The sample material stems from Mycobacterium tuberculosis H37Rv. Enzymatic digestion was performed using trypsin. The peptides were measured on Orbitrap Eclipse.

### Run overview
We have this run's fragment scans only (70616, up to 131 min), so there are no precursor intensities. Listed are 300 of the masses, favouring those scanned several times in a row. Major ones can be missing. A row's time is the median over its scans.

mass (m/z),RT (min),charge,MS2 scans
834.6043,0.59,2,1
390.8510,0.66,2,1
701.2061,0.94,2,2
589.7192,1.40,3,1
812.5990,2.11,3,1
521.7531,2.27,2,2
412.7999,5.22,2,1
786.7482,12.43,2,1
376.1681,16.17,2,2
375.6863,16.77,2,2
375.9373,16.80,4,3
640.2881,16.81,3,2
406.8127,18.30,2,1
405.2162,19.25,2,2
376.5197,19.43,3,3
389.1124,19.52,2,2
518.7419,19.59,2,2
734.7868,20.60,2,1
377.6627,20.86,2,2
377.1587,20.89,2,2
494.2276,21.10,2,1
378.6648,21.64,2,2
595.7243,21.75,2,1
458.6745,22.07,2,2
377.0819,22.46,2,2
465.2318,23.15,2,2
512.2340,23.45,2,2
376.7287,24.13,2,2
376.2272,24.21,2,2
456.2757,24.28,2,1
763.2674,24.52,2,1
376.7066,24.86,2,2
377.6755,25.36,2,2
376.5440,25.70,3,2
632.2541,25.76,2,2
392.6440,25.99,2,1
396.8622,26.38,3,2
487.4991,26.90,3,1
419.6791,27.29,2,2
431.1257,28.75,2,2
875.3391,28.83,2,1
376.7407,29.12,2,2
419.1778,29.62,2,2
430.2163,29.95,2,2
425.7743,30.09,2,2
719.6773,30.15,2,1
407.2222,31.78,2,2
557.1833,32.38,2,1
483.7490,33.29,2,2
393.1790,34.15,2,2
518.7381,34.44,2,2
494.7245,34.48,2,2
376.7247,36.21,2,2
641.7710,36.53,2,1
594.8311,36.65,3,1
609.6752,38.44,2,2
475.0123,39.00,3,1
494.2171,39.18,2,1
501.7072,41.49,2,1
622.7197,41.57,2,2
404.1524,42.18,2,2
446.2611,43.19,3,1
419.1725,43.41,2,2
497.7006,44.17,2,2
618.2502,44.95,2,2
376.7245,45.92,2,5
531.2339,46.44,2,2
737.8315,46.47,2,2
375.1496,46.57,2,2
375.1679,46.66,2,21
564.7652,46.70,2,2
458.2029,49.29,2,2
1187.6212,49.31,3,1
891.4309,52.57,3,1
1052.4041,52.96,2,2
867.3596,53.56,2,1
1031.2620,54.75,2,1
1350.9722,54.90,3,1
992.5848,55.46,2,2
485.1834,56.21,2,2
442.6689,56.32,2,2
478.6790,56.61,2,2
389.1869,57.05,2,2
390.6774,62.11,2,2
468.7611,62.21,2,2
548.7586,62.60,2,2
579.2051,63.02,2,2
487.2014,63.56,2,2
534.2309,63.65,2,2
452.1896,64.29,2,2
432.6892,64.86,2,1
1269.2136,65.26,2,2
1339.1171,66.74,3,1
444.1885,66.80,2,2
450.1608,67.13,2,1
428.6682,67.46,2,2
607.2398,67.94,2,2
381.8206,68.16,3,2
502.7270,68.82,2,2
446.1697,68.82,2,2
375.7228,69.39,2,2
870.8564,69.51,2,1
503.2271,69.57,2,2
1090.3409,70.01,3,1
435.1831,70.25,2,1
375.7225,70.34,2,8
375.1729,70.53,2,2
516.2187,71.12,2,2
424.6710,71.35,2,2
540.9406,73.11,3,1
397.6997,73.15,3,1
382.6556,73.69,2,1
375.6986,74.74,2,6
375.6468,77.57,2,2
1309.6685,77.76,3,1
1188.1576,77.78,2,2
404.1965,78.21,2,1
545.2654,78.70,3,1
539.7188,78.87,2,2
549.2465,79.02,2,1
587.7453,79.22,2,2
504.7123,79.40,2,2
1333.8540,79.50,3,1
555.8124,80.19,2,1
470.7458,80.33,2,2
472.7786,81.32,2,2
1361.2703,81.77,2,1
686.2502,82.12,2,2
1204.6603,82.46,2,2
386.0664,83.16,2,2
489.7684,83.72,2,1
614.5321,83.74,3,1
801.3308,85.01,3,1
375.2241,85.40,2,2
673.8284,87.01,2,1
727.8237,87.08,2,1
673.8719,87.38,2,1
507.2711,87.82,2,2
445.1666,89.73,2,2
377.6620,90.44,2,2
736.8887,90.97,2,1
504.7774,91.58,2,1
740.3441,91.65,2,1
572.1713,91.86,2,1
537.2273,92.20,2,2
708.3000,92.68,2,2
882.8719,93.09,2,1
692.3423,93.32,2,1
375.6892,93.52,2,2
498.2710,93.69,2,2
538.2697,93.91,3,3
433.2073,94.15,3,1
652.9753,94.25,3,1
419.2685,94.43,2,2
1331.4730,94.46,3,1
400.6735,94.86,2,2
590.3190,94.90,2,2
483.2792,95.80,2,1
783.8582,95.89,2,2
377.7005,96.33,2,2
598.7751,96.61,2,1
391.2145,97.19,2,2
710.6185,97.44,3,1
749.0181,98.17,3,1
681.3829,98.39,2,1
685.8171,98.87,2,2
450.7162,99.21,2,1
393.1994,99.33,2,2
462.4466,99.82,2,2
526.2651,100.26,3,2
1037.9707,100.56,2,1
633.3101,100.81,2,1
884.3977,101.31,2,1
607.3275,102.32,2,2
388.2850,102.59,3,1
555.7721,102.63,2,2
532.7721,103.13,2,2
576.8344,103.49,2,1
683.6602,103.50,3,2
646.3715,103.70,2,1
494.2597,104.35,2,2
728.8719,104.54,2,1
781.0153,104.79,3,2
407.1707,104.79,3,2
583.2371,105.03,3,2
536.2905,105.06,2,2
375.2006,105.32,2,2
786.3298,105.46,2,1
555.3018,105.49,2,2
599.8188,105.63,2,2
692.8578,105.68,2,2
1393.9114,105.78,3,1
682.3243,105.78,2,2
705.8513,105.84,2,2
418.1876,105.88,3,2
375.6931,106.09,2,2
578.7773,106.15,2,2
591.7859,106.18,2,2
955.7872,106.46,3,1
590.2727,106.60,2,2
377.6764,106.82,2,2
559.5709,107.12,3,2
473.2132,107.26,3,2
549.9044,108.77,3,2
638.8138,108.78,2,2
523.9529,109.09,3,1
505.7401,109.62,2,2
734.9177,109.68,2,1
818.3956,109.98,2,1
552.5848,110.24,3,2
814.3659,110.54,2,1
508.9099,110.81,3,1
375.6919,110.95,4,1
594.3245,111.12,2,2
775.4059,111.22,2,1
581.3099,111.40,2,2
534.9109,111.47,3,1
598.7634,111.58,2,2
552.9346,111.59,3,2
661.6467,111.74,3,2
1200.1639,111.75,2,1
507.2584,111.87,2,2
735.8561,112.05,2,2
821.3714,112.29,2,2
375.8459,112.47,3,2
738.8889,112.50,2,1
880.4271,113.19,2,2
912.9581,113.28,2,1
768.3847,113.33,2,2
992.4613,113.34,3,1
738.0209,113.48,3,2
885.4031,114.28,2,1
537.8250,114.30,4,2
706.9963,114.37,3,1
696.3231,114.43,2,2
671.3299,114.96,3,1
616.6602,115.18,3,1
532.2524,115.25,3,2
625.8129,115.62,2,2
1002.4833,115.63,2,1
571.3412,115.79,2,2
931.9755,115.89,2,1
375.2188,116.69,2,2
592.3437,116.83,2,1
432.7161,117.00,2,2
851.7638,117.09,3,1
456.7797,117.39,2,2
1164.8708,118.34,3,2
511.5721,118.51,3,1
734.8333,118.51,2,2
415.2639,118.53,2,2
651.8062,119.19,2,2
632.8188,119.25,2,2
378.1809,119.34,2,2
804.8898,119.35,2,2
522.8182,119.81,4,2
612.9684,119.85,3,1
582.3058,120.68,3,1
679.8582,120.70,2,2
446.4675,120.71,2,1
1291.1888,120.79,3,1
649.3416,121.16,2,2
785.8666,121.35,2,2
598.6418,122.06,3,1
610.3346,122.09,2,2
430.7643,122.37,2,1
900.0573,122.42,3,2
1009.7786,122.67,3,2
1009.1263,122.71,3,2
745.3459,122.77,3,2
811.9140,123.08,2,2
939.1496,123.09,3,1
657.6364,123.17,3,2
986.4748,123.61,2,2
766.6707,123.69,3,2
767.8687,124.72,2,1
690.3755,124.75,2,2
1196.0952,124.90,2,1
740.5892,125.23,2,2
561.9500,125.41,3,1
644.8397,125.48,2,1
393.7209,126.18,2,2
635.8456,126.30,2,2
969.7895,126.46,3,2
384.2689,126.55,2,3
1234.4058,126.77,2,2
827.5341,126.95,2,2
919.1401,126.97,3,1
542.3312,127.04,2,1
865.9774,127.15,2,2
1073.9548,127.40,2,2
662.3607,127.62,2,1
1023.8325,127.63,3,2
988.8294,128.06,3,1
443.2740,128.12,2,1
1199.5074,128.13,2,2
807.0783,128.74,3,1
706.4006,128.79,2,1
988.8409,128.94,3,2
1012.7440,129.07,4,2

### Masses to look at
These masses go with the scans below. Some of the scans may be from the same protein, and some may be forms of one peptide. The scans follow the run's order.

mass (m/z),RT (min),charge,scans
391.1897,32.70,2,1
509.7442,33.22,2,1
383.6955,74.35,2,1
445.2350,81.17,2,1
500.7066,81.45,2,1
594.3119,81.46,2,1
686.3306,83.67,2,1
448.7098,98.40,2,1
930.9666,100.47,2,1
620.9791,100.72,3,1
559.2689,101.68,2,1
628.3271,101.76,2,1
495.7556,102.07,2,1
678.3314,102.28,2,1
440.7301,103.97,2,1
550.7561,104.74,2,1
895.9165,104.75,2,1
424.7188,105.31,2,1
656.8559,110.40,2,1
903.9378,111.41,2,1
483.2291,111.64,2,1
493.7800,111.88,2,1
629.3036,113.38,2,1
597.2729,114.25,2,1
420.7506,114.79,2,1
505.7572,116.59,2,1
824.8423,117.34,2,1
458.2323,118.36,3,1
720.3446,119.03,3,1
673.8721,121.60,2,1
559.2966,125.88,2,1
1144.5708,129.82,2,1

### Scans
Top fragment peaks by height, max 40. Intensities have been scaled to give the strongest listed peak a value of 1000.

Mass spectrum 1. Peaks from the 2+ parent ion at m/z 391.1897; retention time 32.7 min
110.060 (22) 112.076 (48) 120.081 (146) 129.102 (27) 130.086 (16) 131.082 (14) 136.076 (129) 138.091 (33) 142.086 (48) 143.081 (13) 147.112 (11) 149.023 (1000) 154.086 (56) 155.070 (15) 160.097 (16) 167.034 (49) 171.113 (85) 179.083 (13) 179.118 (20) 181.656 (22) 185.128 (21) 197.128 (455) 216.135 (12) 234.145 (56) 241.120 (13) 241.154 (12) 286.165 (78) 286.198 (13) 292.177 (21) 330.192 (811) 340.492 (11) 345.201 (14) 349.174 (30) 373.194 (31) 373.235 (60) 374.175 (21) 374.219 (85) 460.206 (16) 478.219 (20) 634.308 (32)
Best match: FGVEDSK [90%]
Source protein: ESX-5 secretion system ATPase EccB5 (eccB5, P9WNQ9)
Peaks accounted for:
- y1, 147.112
- y2, 234.145
- y3, 349.174
- y4, 478.219
- y6, 634.308
- y1-H2O, 129.102
- y1-NH3, 130.086
- y2-H2O, 216.135
- y4-H2O, 460.206
- imm F, 120.081

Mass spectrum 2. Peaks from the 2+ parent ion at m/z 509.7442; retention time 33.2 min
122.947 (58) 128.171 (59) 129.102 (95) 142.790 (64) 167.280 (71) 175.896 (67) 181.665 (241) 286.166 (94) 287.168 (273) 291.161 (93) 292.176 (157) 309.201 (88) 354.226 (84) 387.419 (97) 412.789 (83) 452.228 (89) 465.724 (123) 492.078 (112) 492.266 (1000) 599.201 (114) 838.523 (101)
Best match: no peptide assigned

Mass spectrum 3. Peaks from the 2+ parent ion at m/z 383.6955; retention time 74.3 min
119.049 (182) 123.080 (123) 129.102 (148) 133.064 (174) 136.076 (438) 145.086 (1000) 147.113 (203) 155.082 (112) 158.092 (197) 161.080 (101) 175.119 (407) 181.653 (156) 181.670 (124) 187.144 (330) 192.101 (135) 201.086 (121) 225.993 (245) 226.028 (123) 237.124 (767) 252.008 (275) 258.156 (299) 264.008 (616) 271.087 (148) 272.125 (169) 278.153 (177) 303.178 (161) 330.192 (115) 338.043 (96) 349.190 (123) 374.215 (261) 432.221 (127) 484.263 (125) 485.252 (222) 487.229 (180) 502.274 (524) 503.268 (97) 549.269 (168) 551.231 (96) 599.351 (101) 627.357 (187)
Best match: TYQAGAR [85%]; alternatively something unlisted [15%]
Source protein: Haloalkane dehalogenase 1 (dhmA1, P9WMS3)
Peaks accounted for:
- y1, 175.119
- y3, 303.178
- y4, 374.215
- y5, 502.274
- y1-NH3, 158.092
- y5-NH3, 485.252
- a2, 237.124
- imm Y, 136.076

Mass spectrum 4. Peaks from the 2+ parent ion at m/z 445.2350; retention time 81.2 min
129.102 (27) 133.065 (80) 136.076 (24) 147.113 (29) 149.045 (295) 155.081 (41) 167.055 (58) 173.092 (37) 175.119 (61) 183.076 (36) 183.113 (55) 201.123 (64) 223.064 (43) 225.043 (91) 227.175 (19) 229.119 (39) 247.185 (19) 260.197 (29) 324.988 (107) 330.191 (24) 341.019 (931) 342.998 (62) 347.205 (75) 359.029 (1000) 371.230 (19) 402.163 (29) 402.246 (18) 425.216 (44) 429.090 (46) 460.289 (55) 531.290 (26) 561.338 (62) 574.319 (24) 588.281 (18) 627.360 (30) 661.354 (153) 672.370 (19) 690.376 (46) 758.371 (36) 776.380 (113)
Best match: LDSGEQLK [90%]
Source protein: CysO-cysteine peptidase (mec, P9WHS1)
Peaks accounted for:
- y1, 147.113
- y2, 260.197
- y5, 574.319
- y6, 661.354
- y7, 776.380
- b2, 229.119
- y1-H2O, 129.102
- y3-NH3, 371.230
- y7-H2O, 758.371
- a2, 201.123
Looks chimeric with: EAETLTAR, charge 2, m/z 445.73; its peaks: y1 175.119, y3 347.205, y4 460.289, y5 561.338, y6 690.376

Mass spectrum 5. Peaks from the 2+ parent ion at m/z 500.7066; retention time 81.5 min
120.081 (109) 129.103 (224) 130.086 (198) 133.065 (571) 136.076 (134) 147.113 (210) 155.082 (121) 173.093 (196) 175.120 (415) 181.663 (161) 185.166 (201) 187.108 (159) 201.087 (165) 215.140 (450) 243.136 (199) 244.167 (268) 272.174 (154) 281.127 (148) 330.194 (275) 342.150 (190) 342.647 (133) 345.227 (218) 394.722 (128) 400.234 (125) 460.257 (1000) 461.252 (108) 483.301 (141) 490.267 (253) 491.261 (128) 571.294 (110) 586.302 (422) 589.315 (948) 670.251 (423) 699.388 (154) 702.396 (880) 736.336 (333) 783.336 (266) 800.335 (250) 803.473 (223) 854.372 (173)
Best match: AESFDEM[Oxidation]R [90%]
Source protein: Bacterioferritin BfrA (bfr, P9WPQ9)
Peaks accounted for:
- y1, 175.120
- y6, 800.335
- b2, 201.087
- a2, 173.093
- imm F, 120.081

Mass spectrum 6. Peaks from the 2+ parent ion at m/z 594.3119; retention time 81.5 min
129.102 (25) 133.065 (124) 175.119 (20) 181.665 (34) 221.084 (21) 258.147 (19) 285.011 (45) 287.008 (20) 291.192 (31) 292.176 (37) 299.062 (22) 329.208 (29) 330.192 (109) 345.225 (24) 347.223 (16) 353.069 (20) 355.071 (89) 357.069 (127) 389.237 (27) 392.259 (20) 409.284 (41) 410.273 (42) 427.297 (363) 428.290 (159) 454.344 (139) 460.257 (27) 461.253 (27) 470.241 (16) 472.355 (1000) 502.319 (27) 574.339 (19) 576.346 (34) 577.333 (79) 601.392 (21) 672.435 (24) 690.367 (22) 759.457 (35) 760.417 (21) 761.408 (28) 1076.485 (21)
Best match: [Gln->pyro-Glu]-QDTTSAVLLEK [90%]
Source protein: Bacterioferritin BfrA (bfr, P9WPQ9)
Peaks accounted for:
- y3, 389.237
- y4, 502.319
- y5, 601.392
- y6, 672.435
- y7, 759.457
- y1-H2O, 129.102
- y2-H2O, 258.147

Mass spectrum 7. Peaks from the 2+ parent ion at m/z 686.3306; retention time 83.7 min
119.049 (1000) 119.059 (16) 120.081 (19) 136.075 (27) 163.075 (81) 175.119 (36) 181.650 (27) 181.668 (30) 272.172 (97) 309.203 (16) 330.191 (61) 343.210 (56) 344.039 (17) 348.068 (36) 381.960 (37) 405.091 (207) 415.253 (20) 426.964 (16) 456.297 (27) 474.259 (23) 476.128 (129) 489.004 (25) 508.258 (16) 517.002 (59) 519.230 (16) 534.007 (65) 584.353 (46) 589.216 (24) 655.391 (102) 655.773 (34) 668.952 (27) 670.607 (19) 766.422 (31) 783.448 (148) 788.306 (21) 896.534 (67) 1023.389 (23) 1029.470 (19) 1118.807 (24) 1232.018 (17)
Best match: C[Pyro-carbamidomethyl]M[Oxidation]GGAIQAQLAPR [75%]; alternatively something unlisted [25%]
Source protein: Fructose-1,6-bisphosphatase class 2 (glpX, P9WN21), if the peptide is right
Peaks accounted for:
- y1, 175.119
- y2, 272.172
- y3, 343.210
- y4, 456.297
- y5, 584.353
- y6, 655.391
- y7, 783.448
- y8, 896.534
- b3, 348.068
- b4, 405.091
- b5, 476.128
- b6, 589.216
- b8, 788.306
- y7-NH3, 766.422

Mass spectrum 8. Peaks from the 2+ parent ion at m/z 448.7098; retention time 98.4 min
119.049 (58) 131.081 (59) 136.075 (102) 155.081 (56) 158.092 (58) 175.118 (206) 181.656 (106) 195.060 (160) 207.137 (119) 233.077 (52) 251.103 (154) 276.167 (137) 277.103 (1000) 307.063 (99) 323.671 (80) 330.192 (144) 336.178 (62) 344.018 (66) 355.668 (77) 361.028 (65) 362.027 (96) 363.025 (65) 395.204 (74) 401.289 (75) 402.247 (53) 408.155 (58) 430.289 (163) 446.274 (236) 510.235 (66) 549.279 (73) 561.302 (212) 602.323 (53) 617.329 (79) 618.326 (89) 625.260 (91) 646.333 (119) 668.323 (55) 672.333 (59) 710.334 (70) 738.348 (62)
Best match: SALDDGYR [99%]
Source protein: Phthioceranic/hydroxyphthioceranic acid synthase (pks2, P9WQE9)
Peaks accounted for:
- y1, 175.118
- y3, 395.204
- y4, 510.235
- y5, 625.260
- y6, 738.348
- y1-NH3, 158.092
- a2, 131.081
- imm Y, 136.075

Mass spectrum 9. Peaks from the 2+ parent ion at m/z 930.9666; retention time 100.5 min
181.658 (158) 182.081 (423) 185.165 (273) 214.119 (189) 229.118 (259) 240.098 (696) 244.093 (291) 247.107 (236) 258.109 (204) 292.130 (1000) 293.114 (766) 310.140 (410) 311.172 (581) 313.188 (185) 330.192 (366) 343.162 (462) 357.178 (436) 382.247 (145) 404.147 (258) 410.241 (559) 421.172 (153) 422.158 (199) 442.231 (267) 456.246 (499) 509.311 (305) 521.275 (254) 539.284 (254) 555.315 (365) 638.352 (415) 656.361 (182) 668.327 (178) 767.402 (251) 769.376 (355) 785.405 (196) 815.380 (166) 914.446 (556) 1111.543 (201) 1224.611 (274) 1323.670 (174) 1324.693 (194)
Best match: IVDGAVTEEPVNVVEQY [99%]
Source protein: CysO-cysteine peptidase (mec, P9WHS1)
Peaks accounted for:
- y1, 182.081
- y2, 310.140
- b5, 456.246
- b6, 555.315
- b7, 656.361
- b8, 785.405
- b9, 914.446
- b12, 1224.611
- b13, 1323.670
- y2-H2O, 292.130
- y2-NH3, 293.114
- y3-H2O, 421.172
- y3-NH3, 422.158
- b7-H2O, 638.352
- a2, 185.165
- int DGA, 244.093
- int PVN, 311.172
- int VNV, 313.188
- int VDGA, 343.162
- int VEQ, 357.178
- int PVNV, 410.241
- int NVVE, 442.231
- int PVNVV, 509.311

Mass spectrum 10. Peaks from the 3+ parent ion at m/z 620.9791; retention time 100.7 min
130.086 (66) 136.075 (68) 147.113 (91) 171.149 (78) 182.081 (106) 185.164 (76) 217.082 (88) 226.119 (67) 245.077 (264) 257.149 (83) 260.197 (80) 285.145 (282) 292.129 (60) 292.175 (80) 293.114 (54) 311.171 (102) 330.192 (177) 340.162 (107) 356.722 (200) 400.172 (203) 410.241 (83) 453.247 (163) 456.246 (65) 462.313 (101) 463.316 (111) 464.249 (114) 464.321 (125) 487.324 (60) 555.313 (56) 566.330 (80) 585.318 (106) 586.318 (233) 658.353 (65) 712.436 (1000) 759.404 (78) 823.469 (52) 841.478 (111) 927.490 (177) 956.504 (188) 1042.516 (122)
The same neutral mass as scan 9, at another charge and at about the same time. The peaks in common include that scan's b5, b6 and y1.
Best match: IVDGAVTEEPVNVVEQY [60%]; alternatively something unlisted [40%]
Source protein: CysO-cysteine peptidase (mec, P9WHS1), if the peptide is right
Peaks accounted for:
- y1, 182.081
- b5, 456.246
- b6, 555.313
- y2-H2O, 292.129
- y2-NH3, 293.114
- a2, 185.164
- imm Y, 136.075

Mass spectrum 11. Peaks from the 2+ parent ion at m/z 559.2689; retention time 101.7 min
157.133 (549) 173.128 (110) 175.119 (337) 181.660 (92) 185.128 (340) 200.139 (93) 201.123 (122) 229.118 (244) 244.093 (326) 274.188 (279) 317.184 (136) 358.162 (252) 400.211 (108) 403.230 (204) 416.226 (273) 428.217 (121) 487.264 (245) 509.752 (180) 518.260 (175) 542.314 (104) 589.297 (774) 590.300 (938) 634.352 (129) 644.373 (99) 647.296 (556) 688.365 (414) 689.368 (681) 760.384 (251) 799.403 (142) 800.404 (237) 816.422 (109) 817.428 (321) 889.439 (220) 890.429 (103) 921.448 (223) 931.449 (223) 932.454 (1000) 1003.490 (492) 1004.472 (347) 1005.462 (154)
Best match: IDELC[Carbamidomethyl]APGSR [99%]
Source protein: Putative S-adenosyl-L-methionine-dependent methyltransferase Rv1896c (Rv1896c, P9WFH7)
Peaks accounted for:
- y1, 175.119
- y4, 416.226
- y5, 487.264
- y6, 647.296
- y7, 760.384
- b2, 229.118
- b3, 358.162
- a2, 201.123
Looks chimeric with: LADQVADEVR, charge 2, m/z 558.29; its peaks: b2 185.128, y2 274.188, y3 403.230, b4 428.217, y4 518.260, y5 589.297, y6 688.365, y7 816.422, y8 931.449

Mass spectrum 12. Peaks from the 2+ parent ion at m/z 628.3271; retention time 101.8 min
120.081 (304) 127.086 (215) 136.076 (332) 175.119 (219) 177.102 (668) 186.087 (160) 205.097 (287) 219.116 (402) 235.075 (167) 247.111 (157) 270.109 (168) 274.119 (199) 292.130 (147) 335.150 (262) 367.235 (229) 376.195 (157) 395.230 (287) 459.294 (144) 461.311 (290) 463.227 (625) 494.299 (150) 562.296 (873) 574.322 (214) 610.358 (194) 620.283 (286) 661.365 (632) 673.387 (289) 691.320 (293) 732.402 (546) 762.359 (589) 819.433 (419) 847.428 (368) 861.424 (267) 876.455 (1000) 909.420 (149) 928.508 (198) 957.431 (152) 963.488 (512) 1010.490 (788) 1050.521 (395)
Best match: [Gln->pyro-Glu]-QAVIVAAGLDC[Carbamidomethyl]R [99%]
Source protein: Putative S-adenosyl-L-methionine-dependent methyltransferase Rv1896c (Rv1896c, P9WFH7)
Peaks accounted for:
- y1, 175.119
- y2, 335.150
- y5, 620.283
- y6, 691.320
- y7, 762.359
- y8, 861.424
- b4, 395.230
- b5, 494.299
- a4, 367.235

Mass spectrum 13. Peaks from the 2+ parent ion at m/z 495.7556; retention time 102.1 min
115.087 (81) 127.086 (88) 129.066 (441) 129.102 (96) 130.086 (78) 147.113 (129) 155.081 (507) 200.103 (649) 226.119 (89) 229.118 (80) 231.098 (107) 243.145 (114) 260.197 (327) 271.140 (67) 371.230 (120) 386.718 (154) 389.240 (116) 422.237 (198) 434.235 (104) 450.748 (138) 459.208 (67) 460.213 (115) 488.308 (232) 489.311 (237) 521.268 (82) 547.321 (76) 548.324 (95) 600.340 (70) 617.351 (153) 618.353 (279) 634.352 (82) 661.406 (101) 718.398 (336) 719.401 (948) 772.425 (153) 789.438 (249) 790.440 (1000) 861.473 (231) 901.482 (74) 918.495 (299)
Best match: SSQIATMPR [60%]; alternatively something unlisted [40%]
Source protein: ESX-5 secretion system ATPase EccB5 (eccB5, P9WNQ9), if the peptide is right
Peaks accounted for: no ion series assigned
Looks chimeric with: AGAATEVELK, charge 2, m/z 494.77; its peaks: b2 129.066, y1 147.113, b3 200.103, y2 260.197, b4 271.140, y3 389.240, y4 488.308, y5 617.351, y6 718.398, y7 789.438

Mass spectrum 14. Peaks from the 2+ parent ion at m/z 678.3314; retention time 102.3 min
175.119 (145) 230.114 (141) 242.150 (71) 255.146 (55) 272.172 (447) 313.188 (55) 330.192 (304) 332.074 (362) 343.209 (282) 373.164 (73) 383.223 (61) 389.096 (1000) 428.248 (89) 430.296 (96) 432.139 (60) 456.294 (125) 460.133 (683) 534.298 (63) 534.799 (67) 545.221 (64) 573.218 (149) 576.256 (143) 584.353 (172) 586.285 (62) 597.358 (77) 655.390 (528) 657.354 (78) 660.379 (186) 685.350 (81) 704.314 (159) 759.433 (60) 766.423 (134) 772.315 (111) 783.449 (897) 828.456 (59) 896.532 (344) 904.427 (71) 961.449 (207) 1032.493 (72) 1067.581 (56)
Best match: C[Pyro-carbamidomethyl]MGGAIQAQLAPR [70%]; alternatively something unlisted [30%]
Source protein: Fructose-1,6-bisphosphatase class 2 (glpX, P9WN21), if the peptide is right
Peaks accounted for:
- y1, 175.119
- y2, 272.172
- y3, 343.209
- y4, 456.294
- y5, 584.353
- y6, 655.390
- y7, 783.449
- y8, 896.532
- b3, 332.074
- b4, 389.096
- b5, 460.133
- b6, 573.218
- b8, 772.315
- y2-NH3, 255.146
- y7-NH3, 766.423
- a5, 432.139
- a6, 545.221
- int IQ, 242.150
- int AIQ, 313.188

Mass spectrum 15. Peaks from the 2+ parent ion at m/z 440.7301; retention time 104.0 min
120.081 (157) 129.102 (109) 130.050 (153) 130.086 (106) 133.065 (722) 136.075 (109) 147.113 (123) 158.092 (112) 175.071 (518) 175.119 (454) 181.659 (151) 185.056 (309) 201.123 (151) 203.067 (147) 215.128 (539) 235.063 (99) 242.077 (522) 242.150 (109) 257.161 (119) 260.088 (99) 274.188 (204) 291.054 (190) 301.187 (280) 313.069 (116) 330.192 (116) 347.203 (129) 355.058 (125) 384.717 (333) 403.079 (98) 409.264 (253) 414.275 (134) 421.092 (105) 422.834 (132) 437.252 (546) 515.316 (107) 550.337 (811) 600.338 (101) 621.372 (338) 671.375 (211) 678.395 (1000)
Best match: DSGALYVR [99%]
Source protein: ESX-5 secretion system ATPase EccB5 (eccB5, P9WNQ9)
Peaks accounted for:
- y1, 175.119
- y2, 274.188
- y3, 437.252
- y4, 550.337
- y5, 621.372
- y6, 678.395
- b2, 203.067
- b3, 260.088
- y1-NH3, 158.092
- y2-NH3, 257.161
- b2-H2O, 185.056
- b3-H2O, 242.077
- a2, 175.071
- int GAL, 242.150
- imm Y, 136.075

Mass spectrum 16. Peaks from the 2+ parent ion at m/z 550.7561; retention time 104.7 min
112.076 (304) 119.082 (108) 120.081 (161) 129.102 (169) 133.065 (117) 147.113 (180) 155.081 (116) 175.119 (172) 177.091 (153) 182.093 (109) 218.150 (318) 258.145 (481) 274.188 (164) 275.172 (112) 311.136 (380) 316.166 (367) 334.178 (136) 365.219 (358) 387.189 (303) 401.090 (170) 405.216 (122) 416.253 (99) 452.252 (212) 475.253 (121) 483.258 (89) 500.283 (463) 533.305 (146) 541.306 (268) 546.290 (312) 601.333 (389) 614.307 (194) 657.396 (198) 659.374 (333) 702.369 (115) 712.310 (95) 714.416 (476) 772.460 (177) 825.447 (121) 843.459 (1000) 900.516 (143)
Best match: STTVAM[Oxidation]DFGR [60%]; alternatively something unlisted [40%]
Source protein: Probable ATP/GTP-binding protein (Rv3362c, O50391), if the peptide is right
Peaks accounted for:
- y1, 175.119
- y6, 712.310
- imm F, 120.081
Looks chimeric with: QAQILAAEGAK, charge 2, m/z 550.31; its peaks: y1 147.113, y2 218.150, y3 275.172, y5 475.253, y6 546.290, y7 659.374, y8 772.460, b8 825.447, y9 900.516

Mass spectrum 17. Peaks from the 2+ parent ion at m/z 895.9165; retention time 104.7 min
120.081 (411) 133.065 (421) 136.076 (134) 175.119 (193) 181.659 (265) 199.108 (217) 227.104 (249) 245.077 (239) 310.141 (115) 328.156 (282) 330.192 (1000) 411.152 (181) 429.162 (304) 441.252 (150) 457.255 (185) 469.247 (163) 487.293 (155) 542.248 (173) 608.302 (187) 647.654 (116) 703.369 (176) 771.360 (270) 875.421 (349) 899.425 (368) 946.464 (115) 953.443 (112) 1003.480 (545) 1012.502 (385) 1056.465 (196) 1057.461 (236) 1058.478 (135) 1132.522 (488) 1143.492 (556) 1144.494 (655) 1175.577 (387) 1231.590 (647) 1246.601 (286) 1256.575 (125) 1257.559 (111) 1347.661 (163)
Best match: DTPETAYLQYTSGSTR with an M+1 precursor [99%]
Source protein: Probable fatty-acid-AMP ligase FadD24 (Fatty-acid-AMP synthetase) (Fatty-acid-AMP synthase) (fadD24, O53903)
Peaks accounted for:
- y1, 175.119
- y6, 608.302
- y7, 771.360
- y8, 899.425
- y9, 1012.502
- y10, 1175.577
- y11, 1246.601
- y12, 1347.661
- imm Y, 136.076
Looks chimeric with: DETTIVEGAGDTDAIAGR, charge 2, m/z 895.92; its peaks: b2 245.077, y7 703.369, y9 875.421, y10 946.464, y11 1003.480, y12 1132.522, y13 1231.590

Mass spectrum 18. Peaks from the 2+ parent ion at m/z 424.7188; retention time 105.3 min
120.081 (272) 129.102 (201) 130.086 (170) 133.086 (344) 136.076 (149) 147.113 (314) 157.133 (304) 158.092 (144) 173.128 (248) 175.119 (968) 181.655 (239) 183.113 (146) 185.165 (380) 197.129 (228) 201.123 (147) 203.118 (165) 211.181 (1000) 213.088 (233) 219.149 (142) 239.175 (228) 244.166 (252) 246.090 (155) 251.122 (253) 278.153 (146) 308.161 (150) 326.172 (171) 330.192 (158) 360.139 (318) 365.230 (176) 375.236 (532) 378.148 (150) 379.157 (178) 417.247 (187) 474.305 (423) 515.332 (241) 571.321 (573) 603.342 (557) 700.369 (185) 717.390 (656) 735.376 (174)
Best match: MNEVSIR [99%]
Source protein: Antitoxin VapB35 (vapB35, P9WF17)
Peaks accounted for:
- y1, 175.119
- y3, 375.236
- y4, 474.305
- y5, 603.342
- y6, 717.390
- b2, 246.090
- y1-NH3, 158.092
- y6-NH3, 700.369

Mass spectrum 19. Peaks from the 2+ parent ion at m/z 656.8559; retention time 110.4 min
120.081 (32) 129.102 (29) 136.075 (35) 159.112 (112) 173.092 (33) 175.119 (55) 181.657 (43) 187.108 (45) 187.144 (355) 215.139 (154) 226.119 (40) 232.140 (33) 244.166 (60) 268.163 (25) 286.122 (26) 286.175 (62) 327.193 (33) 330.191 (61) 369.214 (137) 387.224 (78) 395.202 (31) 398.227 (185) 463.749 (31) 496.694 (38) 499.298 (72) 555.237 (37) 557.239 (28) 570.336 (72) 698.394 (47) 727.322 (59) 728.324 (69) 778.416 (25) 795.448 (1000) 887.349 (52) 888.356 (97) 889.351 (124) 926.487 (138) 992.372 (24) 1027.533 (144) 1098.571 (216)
Best match: TIATMPQAPAGVR [99%]
Source protein: Uncharacterized protein Rv1480 (Rv1480, P9WLX5)
Peaks accounted for:
- y1, 175.119
- y5, 499.298
- y6, 570.336
- y7, 698.394
- y8, 795.448
- y8 2+, 398.227
- y9, 926.487
- y9 2+, 463.749
- y10, 1027.533
- y11, 1098.571
- b2, 215.139
- b3, 286.175
- b4, 387.224
- y8-NH3, 778.416
- b3-H2O, 268.163
- b4-H2O, 369.214
- a2, 187.144
- int AT, 173.092
- int PQ, 226.119
Looks chimeric with: SVLTC[Carbamidomethyl]ATSTGVC[Carbamidomethyl]ATC[Carbamidomethyl]YGR, charge 3, m/z 655.29; its peaks: b2 187.108, y2 232.140, y3 395.202, y4 555.237, y6 727.322, y7 887.349

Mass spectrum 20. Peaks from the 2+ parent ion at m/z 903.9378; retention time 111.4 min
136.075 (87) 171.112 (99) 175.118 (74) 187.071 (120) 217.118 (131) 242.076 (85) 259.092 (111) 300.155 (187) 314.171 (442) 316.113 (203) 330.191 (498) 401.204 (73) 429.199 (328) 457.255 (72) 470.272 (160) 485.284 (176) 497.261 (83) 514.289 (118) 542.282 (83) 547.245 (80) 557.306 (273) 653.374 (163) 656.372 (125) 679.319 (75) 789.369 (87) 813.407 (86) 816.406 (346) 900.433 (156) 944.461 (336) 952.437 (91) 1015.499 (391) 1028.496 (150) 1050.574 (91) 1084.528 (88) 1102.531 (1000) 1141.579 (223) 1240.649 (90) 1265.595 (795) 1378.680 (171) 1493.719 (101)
Best match: LGEELYSAQC[Carbamidomethyl]VSRPPT [99%]
Source protein: Bacterioferritin BfrA (bfr, P9WPQ9)
Peaks accounted for:
- y2, 217.118
- y3, 314.171
- y4, 470.272
- y5, 557.306
- y6, 656.372
- y7, 816.406
- y8, 944.461
- y9, 1015.499
- y10, 1102.531
- y11, 1265.595
- y12, 1378.680
- b2, 171.112
- b3, 300.155
- b4, 429.199
- b5, 542.282
- b13, 1493.719
- y10-H2O, 1084.528
- a4, 401.204
- a5, 514.289
- int GE, 187.071
- int EE, 259.092
- int GEE, 316.113
- imm Y, 136.075

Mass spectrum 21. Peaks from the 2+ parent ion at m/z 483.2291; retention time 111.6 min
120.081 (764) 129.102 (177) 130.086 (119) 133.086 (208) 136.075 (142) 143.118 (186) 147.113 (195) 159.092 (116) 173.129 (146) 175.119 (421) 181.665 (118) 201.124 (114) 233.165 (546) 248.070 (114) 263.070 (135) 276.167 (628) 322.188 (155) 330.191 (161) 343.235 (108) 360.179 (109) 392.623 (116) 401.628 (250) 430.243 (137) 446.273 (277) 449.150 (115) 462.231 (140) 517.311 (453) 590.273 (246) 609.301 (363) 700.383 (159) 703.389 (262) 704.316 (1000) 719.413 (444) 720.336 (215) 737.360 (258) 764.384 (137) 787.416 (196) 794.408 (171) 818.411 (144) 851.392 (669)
Best match: M[Oxidation]DWAVTAR [99%]
Source protein: Uncharacterized protein Rv1480 (Rv1480, P9WLX5)
Peaks accounted for:
- y1, 175.119
- y4, 446.273
- y5, 517.311
- y6, 703.389
- y7, 818.411
- b2, 263.070
- b3, 449.150
- imm W, 159.092

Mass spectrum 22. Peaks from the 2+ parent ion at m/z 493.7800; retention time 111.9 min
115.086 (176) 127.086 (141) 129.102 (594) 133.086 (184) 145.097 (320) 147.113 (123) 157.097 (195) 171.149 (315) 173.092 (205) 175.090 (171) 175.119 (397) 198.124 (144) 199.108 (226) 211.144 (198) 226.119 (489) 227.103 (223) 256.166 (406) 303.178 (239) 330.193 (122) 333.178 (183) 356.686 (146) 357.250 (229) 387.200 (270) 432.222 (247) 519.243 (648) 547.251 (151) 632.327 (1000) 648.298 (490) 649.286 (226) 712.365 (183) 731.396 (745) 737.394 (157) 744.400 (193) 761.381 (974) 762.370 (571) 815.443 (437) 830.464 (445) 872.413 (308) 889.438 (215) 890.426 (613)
Best match: GVVVIGEGEK [99%]
Source protein: Fructose-1,6-bisphosphatase class 2 (glpX, P9WN21)
Peaks accounted for:
- y1, 147.113
- y3, 333.178
- y5, 519.243
- y6, 632.327
- y7, 731.396
- y8, 830.464
- b2, 157.097
- b3, 256.166
- a2, 129.102

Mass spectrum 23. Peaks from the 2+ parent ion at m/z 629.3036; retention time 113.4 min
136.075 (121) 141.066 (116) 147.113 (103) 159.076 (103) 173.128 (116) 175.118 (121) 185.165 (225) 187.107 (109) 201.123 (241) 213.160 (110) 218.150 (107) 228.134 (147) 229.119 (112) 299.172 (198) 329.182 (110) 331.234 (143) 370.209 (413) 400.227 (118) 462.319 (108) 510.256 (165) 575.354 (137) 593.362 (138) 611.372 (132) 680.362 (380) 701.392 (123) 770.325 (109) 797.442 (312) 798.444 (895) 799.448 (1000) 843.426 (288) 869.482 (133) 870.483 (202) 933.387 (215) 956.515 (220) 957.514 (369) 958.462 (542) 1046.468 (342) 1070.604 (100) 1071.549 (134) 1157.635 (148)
Best match: ADIDYGLYEAK [99%]
Source protein: Small ribosomal subunit protein uS3 (rpsC, P9WH37)
Peaks accounted for:
- y1, 147.113
- y2, 218.150
- y4, 510.256
- y6, 680.362
- y7, 843.426
- y8, 958.462
- y2-NH3, 201.123
- y3-H2O, 329.182
- a2, 159.076
- imm Y, 136.075

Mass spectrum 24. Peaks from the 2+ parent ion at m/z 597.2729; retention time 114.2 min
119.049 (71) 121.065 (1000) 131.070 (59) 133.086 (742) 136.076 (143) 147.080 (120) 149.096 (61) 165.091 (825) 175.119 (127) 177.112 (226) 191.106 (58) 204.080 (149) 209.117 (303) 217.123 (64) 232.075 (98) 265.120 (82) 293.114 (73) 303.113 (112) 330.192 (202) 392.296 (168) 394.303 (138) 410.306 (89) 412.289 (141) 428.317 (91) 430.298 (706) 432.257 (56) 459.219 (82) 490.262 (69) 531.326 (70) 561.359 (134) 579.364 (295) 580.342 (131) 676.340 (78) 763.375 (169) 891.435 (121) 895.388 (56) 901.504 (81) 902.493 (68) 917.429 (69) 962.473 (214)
Best match: C[Carbamidomethyl]AAQSWSLDR [99%]
Source protein: Probable diacyglycerol O-acyltransferase tgs2 (tgs2, P9WKC7)
Peaks accounted for:
- y1, 175.119
- y4, 490.262
- y5, 676.340
- y6, 763.375
- y7, 891.435
- y8, 962.473
- b2, 232.075
- b3, 303.113
- a2, 204.080

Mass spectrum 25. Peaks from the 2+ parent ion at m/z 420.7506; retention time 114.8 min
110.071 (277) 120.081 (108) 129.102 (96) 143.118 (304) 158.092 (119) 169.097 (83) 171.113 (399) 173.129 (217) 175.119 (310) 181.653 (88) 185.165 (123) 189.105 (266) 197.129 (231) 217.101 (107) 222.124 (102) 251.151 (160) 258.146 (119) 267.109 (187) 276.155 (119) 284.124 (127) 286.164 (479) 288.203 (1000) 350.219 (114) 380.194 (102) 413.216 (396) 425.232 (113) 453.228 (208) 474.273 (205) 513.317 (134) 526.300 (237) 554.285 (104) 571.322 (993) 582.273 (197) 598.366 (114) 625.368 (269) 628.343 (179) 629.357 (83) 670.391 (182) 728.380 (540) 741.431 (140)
Best match: VAVPADLR [99%]
Source protein: Putative S-adenosyl-L-methionine-dependent methyltransferase Rv1896c (Rv1896c, P9WFH7)
Peaks accounted for:
- y1, 175.119
- y2, 288.203
- y4, 474.273
- y5, 571.322
- y5 2+, 286.164
- y6, 670.391
- y7, 741.431
- b2, 171.113
- y1-NH3, 158.092
- a2, 143.118
- int PA, 169.097
- int VP, 197.129
- int PAD, 284.124

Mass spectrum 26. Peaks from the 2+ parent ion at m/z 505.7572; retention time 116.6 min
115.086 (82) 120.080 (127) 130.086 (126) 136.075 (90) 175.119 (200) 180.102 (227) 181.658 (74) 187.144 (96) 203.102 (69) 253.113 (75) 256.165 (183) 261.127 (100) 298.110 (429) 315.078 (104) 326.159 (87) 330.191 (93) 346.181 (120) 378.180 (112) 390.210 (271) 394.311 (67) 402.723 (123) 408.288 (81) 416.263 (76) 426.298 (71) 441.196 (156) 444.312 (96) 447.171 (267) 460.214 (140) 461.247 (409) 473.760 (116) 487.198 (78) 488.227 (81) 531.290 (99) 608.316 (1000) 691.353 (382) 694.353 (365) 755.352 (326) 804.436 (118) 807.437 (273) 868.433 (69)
Best match: AALM[Oxidation]FAGSAR [99%]
Source protein: Uncharacterized protein Rv2558 (Rv2558, P9WLA3)
Peaks accounted for:
- y1, 175.119
- y4, 390.210
- y5, 461.247
- y6, 608.316
- y7, 755.352
- y7 2+, 378.180
- y8, 868.433
- b3, 256.165
- y7-CH4SO, 691.353
- y7-CH4SO 2+, 346.181
- y8-CH4SO, 804.436
- a2, 115.086
- p-CH4SO 2+, 473.760
- imm F, 120.080

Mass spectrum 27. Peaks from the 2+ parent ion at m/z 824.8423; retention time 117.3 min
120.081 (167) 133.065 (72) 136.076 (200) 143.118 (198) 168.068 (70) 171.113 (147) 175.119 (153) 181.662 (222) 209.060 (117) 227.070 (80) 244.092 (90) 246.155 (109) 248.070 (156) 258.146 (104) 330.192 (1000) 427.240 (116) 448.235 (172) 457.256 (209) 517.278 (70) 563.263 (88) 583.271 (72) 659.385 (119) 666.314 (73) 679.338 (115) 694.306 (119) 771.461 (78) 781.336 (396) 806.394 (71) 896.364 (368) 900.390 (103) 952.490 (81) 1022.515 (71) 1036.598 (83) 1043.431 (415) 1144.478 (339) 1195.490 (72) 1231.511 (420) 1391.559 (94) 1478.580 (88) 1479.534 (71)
Best match: AVSC[Carbamidomethyl]STFDSMDAMAR [99%]
Source protein: Uncharacterized protein Rv2558 (Rv2558, P9WLA3)
Peaks accounted for:
- y1, 175.119
- y2, 246.155
- y4, 448.235
- y5, 563.263
- y6, 694.306
- y7, 781.336
- y8, 896.364
- y9, 1043.431
- y10, 1144.478
- y11, 1231.511
- y13, 1478.580
- b2, 171.113
- b3, 258.146
- a2, 143.118
- int SC[Carbamidomethyl], 248.070
- imm F, 120.081

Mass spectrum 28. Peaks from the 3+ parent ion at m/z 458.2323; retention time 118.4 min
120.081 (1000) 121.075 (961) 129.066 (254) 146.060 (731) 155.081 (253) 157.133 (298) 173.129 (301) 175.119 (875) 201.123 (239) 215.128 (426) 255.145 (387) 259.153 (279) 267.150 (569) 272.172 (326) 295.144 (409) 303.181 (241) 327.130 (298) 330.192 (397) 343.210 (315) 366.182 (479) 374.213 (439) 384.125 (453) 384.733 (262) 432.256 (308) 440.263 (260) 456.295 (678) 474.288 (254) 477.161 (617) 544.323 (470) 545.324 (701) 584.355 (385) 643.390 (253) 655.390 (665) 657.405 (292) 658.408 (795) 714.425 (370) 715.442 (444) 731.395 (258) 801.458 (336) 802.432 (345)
Best match: C[Carbamidomethyl]MGGAIQAQLAPR [99%]
Source protein: Fructose-1,6-bisphosphatase class 2 (glpX, P9WN21)
Peaks accounted for:
- y1, 175.119
- y2, 272.172
- y3, 343.210
- y4, 456.295
- y5, 584.355
- y6, 655.390
- b5, 477.161
- y2-NH3, 255.145

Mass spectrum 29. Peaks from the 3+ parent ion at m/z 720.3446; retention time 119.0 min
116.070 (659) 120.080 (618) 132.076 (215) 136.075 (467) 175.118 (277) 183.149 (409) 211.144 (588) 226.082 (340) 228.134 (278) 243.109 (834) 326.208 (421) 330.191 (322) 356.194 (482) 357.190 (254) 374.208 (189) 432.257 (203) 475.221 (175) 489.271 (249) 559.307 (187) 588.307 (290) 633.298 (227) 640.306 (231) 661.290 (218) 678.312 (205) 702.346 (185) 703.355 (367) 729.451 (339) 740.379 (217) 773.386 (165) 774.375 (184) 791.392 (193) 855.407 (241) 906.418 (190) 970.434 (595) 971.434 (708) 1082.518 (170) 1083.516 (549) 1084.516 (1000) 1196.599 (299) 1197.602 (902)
Best match: LNEYSAIDFTGDSSAVYPLP [90%]
Source protein: Fructose-1,6-bisphosphatase class 2 (glpX, P9WN21)
Peaks accounted for:
- y1, 116.070
- y3, 326.208
- y4, 489.271
- b2, 228.134
- b6, 678.312
- b7, 791.392
- b8, 906.418
- y2-H2O, 211.144
- b7-H2O, 773.386
- b7-NH3, 774.375
- int YPL, 374.208
- imm F, 120.080
- imm Y, 136.075

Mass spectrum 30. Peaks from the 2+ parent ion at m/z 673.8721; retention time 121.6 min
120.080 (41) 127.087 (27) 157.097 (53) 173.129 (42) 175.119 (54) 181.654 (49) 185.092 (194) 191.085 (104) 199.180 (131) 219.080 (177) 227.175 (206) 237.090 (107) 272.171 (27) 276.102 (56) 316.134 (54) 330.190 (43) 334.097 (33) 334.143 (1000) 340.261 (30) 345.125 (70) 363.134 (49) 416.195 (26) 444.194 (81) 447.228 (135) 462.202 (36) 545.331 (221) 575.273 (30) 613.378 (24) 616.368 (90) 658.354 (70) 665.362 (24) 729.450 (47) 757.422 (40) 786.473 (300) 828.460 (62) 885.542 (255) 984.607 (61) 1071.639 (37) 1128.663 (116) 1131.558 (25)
Best match: M[Oxidation]AGSVVGLAPSTLK [99%]
Source protein: Probable diacyglycerol O-acyltransferase tgs2 (tgs2, P9WKC7)
Peaks accounted for:
- y5, 545.331
- y6, 616.368
- y7, 729.450
- y8, 786.473
- y9, 885.542
- y10, 984.607
- y11, 1071.639
- y12, 1128.663
- b2, 219.080
- b3, 276.102
- b4, 363.134
- b5, 462.202
- b4-H2O, 345.125
- b5-H2O, 444.194
- a2, 191.085
- p-NH3 2+, 665.362
- int VG, 157.097
- int PS, 185.092

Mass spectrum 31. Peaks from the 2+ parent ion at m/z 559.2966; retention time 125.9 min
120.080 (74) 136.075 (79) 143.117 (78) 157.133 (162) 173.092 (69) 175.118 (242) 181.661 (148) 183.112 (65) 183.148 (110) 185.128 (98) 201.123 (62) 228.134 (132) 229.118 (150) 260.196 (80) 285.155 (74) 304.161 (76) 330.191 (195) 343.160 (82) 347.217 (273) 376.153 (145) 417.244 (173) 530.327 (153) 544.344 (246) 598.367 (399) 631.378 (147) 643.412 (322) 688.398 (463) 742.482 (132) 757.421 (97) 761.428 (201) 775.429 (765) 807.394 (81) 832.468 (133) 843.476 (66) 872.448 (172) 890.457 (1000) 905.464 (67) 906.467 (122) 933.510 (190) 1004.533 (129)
Best match: GGLDSGTLLER [99%]
Source protein: Antitoxin VapB35 (vapB35, P9WF17)
Peaks accounted for:
- y1, 175.118
- y2, 304.161
- y3, 417.244
- y4, 530.327
- y5, 631.378
- y6, 688.398
- y7, 775.429
- y8, 890.457
- b3, 228.134
- b4, 343.160
- y7-H2O, 757.421
- y8-H2O, 872.448
- int LD-CO, 201.123
- int LD, 229.118

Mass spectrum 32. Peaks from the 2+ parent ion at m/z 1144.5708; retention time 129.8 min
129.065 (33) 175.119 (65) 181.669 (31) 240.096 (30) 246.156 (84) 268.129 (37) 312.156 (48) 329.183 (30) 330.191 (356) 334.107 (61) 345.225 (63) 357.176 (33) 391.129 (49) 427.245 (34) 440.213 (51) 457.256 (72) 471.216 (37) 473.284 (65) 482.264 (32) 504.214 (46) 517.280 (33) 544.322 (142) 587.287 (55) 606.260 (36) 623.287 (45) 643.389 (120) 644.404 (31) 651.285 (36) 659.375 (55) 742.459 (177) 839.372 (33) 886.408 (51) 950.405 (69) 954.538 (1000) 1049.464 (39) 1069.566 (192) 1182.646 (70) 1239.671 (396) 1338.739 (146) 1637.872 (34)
Best match: LGGEM[Oxidation]FGGGQVGLDPDVVAQVAR [99%]
Source protein: Uridylate kinase (pyrH, P9WHK5)
Peaks accounted for:
- y1, 175.119
- y2, 246.156
- y3, 345.225
- y4, 473.284
- y5, 544.322
- y6, 643.389
- y7, 742.459
- y9, 954.538
- y10, 1069.566
- y11, 1182.646
- y12, 1239.671
- y13, 1338.739
- y17, 1637.872
- b4, 357.176
- b5, 504.214
- b6, 651.285
- b10, 950.405
- b11, 1049.464
- b5-CH4SO, 440.213
- b6-CH4SO, 587.287
- b10-CH4SO, 886.408
- a4, 329.183
- a6, 623.287
- int PDV, 312.156
- int GEM[Oxidation], 334.107
- int GGEM[Oxidation], 391.129
- int PDVVA, 482.264

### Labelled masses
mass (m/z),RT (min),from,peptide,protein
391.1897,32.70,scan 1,FGVEDSK,eccB5
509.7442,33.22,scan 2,unknown,-
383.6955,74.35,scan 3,TYQAGAR,dhmA1
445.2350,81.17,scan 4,LDSGEQLK,mec
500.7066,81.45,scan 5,AESFDEM[Oxidation]R,bfr
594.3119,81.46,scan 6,[Gln->pyro-Glu]-QDTTSAVLLEK,bfr
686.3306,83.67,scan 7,C[Pyro-carbamidomethyl]M[Oxidation]GGAIQAQLAPR (uncertain),"glpX, if the peptide is right"
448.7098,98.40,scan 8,SALDDGYR,pks2
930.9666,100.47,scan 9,IVDGAVTEEPVNVVEQY,mec
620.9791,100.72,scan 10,IVDGAVTEEPVNVVEQY (uncertain),"mec, if the peptide is right"
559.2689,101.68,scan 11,IDELC[Carbamidomethyl]APGSR,Rv1896c
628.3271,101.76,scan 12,[Gln->pyro-Glu]-QAVIVAAGLDC[Carbamidomethyl]R,Rv1896c
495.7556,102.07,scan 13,SSQIATMPR (uncertain),"eccB5, if the peptide is right"
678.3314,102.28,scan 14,C[Pyro-carbamidomethyl]MGGAIQAQLAPR (uncertain),"glpX, if the peptide is right"
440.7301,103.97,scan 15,DSGALYVR,eccB5
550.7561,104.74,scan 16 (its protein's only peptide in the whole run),STTVAM[Oxidation]DFGR (uncertain),"Probable ATP/GTP-binding protein (O50391), if the peptide is right (rests on one peptide)"
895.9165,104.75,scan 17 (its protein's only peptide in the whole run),DTPETAYLQYTSGSTR with an M+1 precursor,fadD24 (rests on one peptide)
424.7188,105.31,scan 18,MNEVSIR,vapB35
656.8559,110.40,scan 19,TIATMPQAPAGVR,Rv1480
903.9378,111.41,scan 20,LGEELYSAQC[Carbamidomethyl]VSRPPT,bfr
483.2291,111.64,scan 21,M[Oxidation]DWAVTAR,Rv1480
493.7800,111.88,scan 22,GVVVIGEGEK,glpX
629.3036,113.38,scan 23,ADIDYGLYEAK,rpsC
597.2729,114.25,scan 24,C[Carbamidomethyl]AAQSWSLDR,tgs2
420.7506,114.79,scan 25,VAVPADLR,Rv1896c
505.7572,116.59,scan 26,AALM[Oxidation]FAGSAR,Rv2558
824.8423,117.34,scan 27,AVSC[Carbamidomethyl]STFDSMDAMAR,Rv2558
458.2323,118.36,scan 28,C[Carbamidomethyl]MGGAIQAQLAPR,glpX
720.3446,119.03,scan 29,LNEYSAIDFTGDSSAVYPLP,glpX
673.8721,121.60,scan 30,M[Oxidation]AGSVVGLAPSTLK,tgs2
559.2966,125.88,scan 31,GGLDSGTLLER,vapB35
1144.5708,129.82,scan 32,LGGEM[Oxidation]FGGGQVGLDPDVVAQVAR,pyrH

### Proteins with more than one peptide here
- Scans 1 and 15: 2 peptides of ESX-5 secretion system ATPase EccB5 (eccB5, P9WNQ9). These scans cover residues 92-99 and 446-452 of its 506 residues. Scan 13 may belong here too.
- Scans 4 and 9: 2 peptides of CysO-cysteine peptidase (mec, P9WHS1). These scans cover residues 64-71 and 130-146 of its 146 residues. Scan 10 may belong here too.
- Scans 5, 6 and 20: 3 peptides of Bacterioferritin BfrA (bfr, P9WPQ9). These scans cover residues 46-53, 112-122 and 144-159 of its 159 residues.
- Scans 11, 12 and 25: 3 peptides of Putative S-adenosyl-L-methionine-dependent methyltransferase Rv1896c (Rv1896c, P9WFH7). These scans cover residues 102-113, 153-160 and 201-210 of its 303 residues.
- Scans 18 and 31: 2 peptides of Antitoxin VapB35 (vapB35, P9WF17). These scans cover residues 1-7 and 73-83 of its 90 residues.
- Scans 19 and 21: 2 peptides of Uncharacterized protein Rv1480 (Rv1480, P9WLX5). These scans cover residues 74-81 and 167-179 of its 317 residues.
- Scans 22, 28 and 29: 3 peptides of Fructose-1,6-bisphosphatase class 2 (glpX, P9WN21). These scans cover residues 79-88, 252-264 and 343-362 of its 362 residues. Scans 7 and 14 may belong here too.
- Scans 24 and 30: 2 peptides of Probable diacyglycerol O-acyltransferase tgs2 (tgs2, P9WKC7). These scans cover residues 192-205 and 237-246 of its 454 residues.
- Scans 26 and 27: 2 peptides of Uncharacterized protein Rv2558 (Rv2558, P9WLA3). These scans cover residues 105-114 and 183-197 of its 236 residues.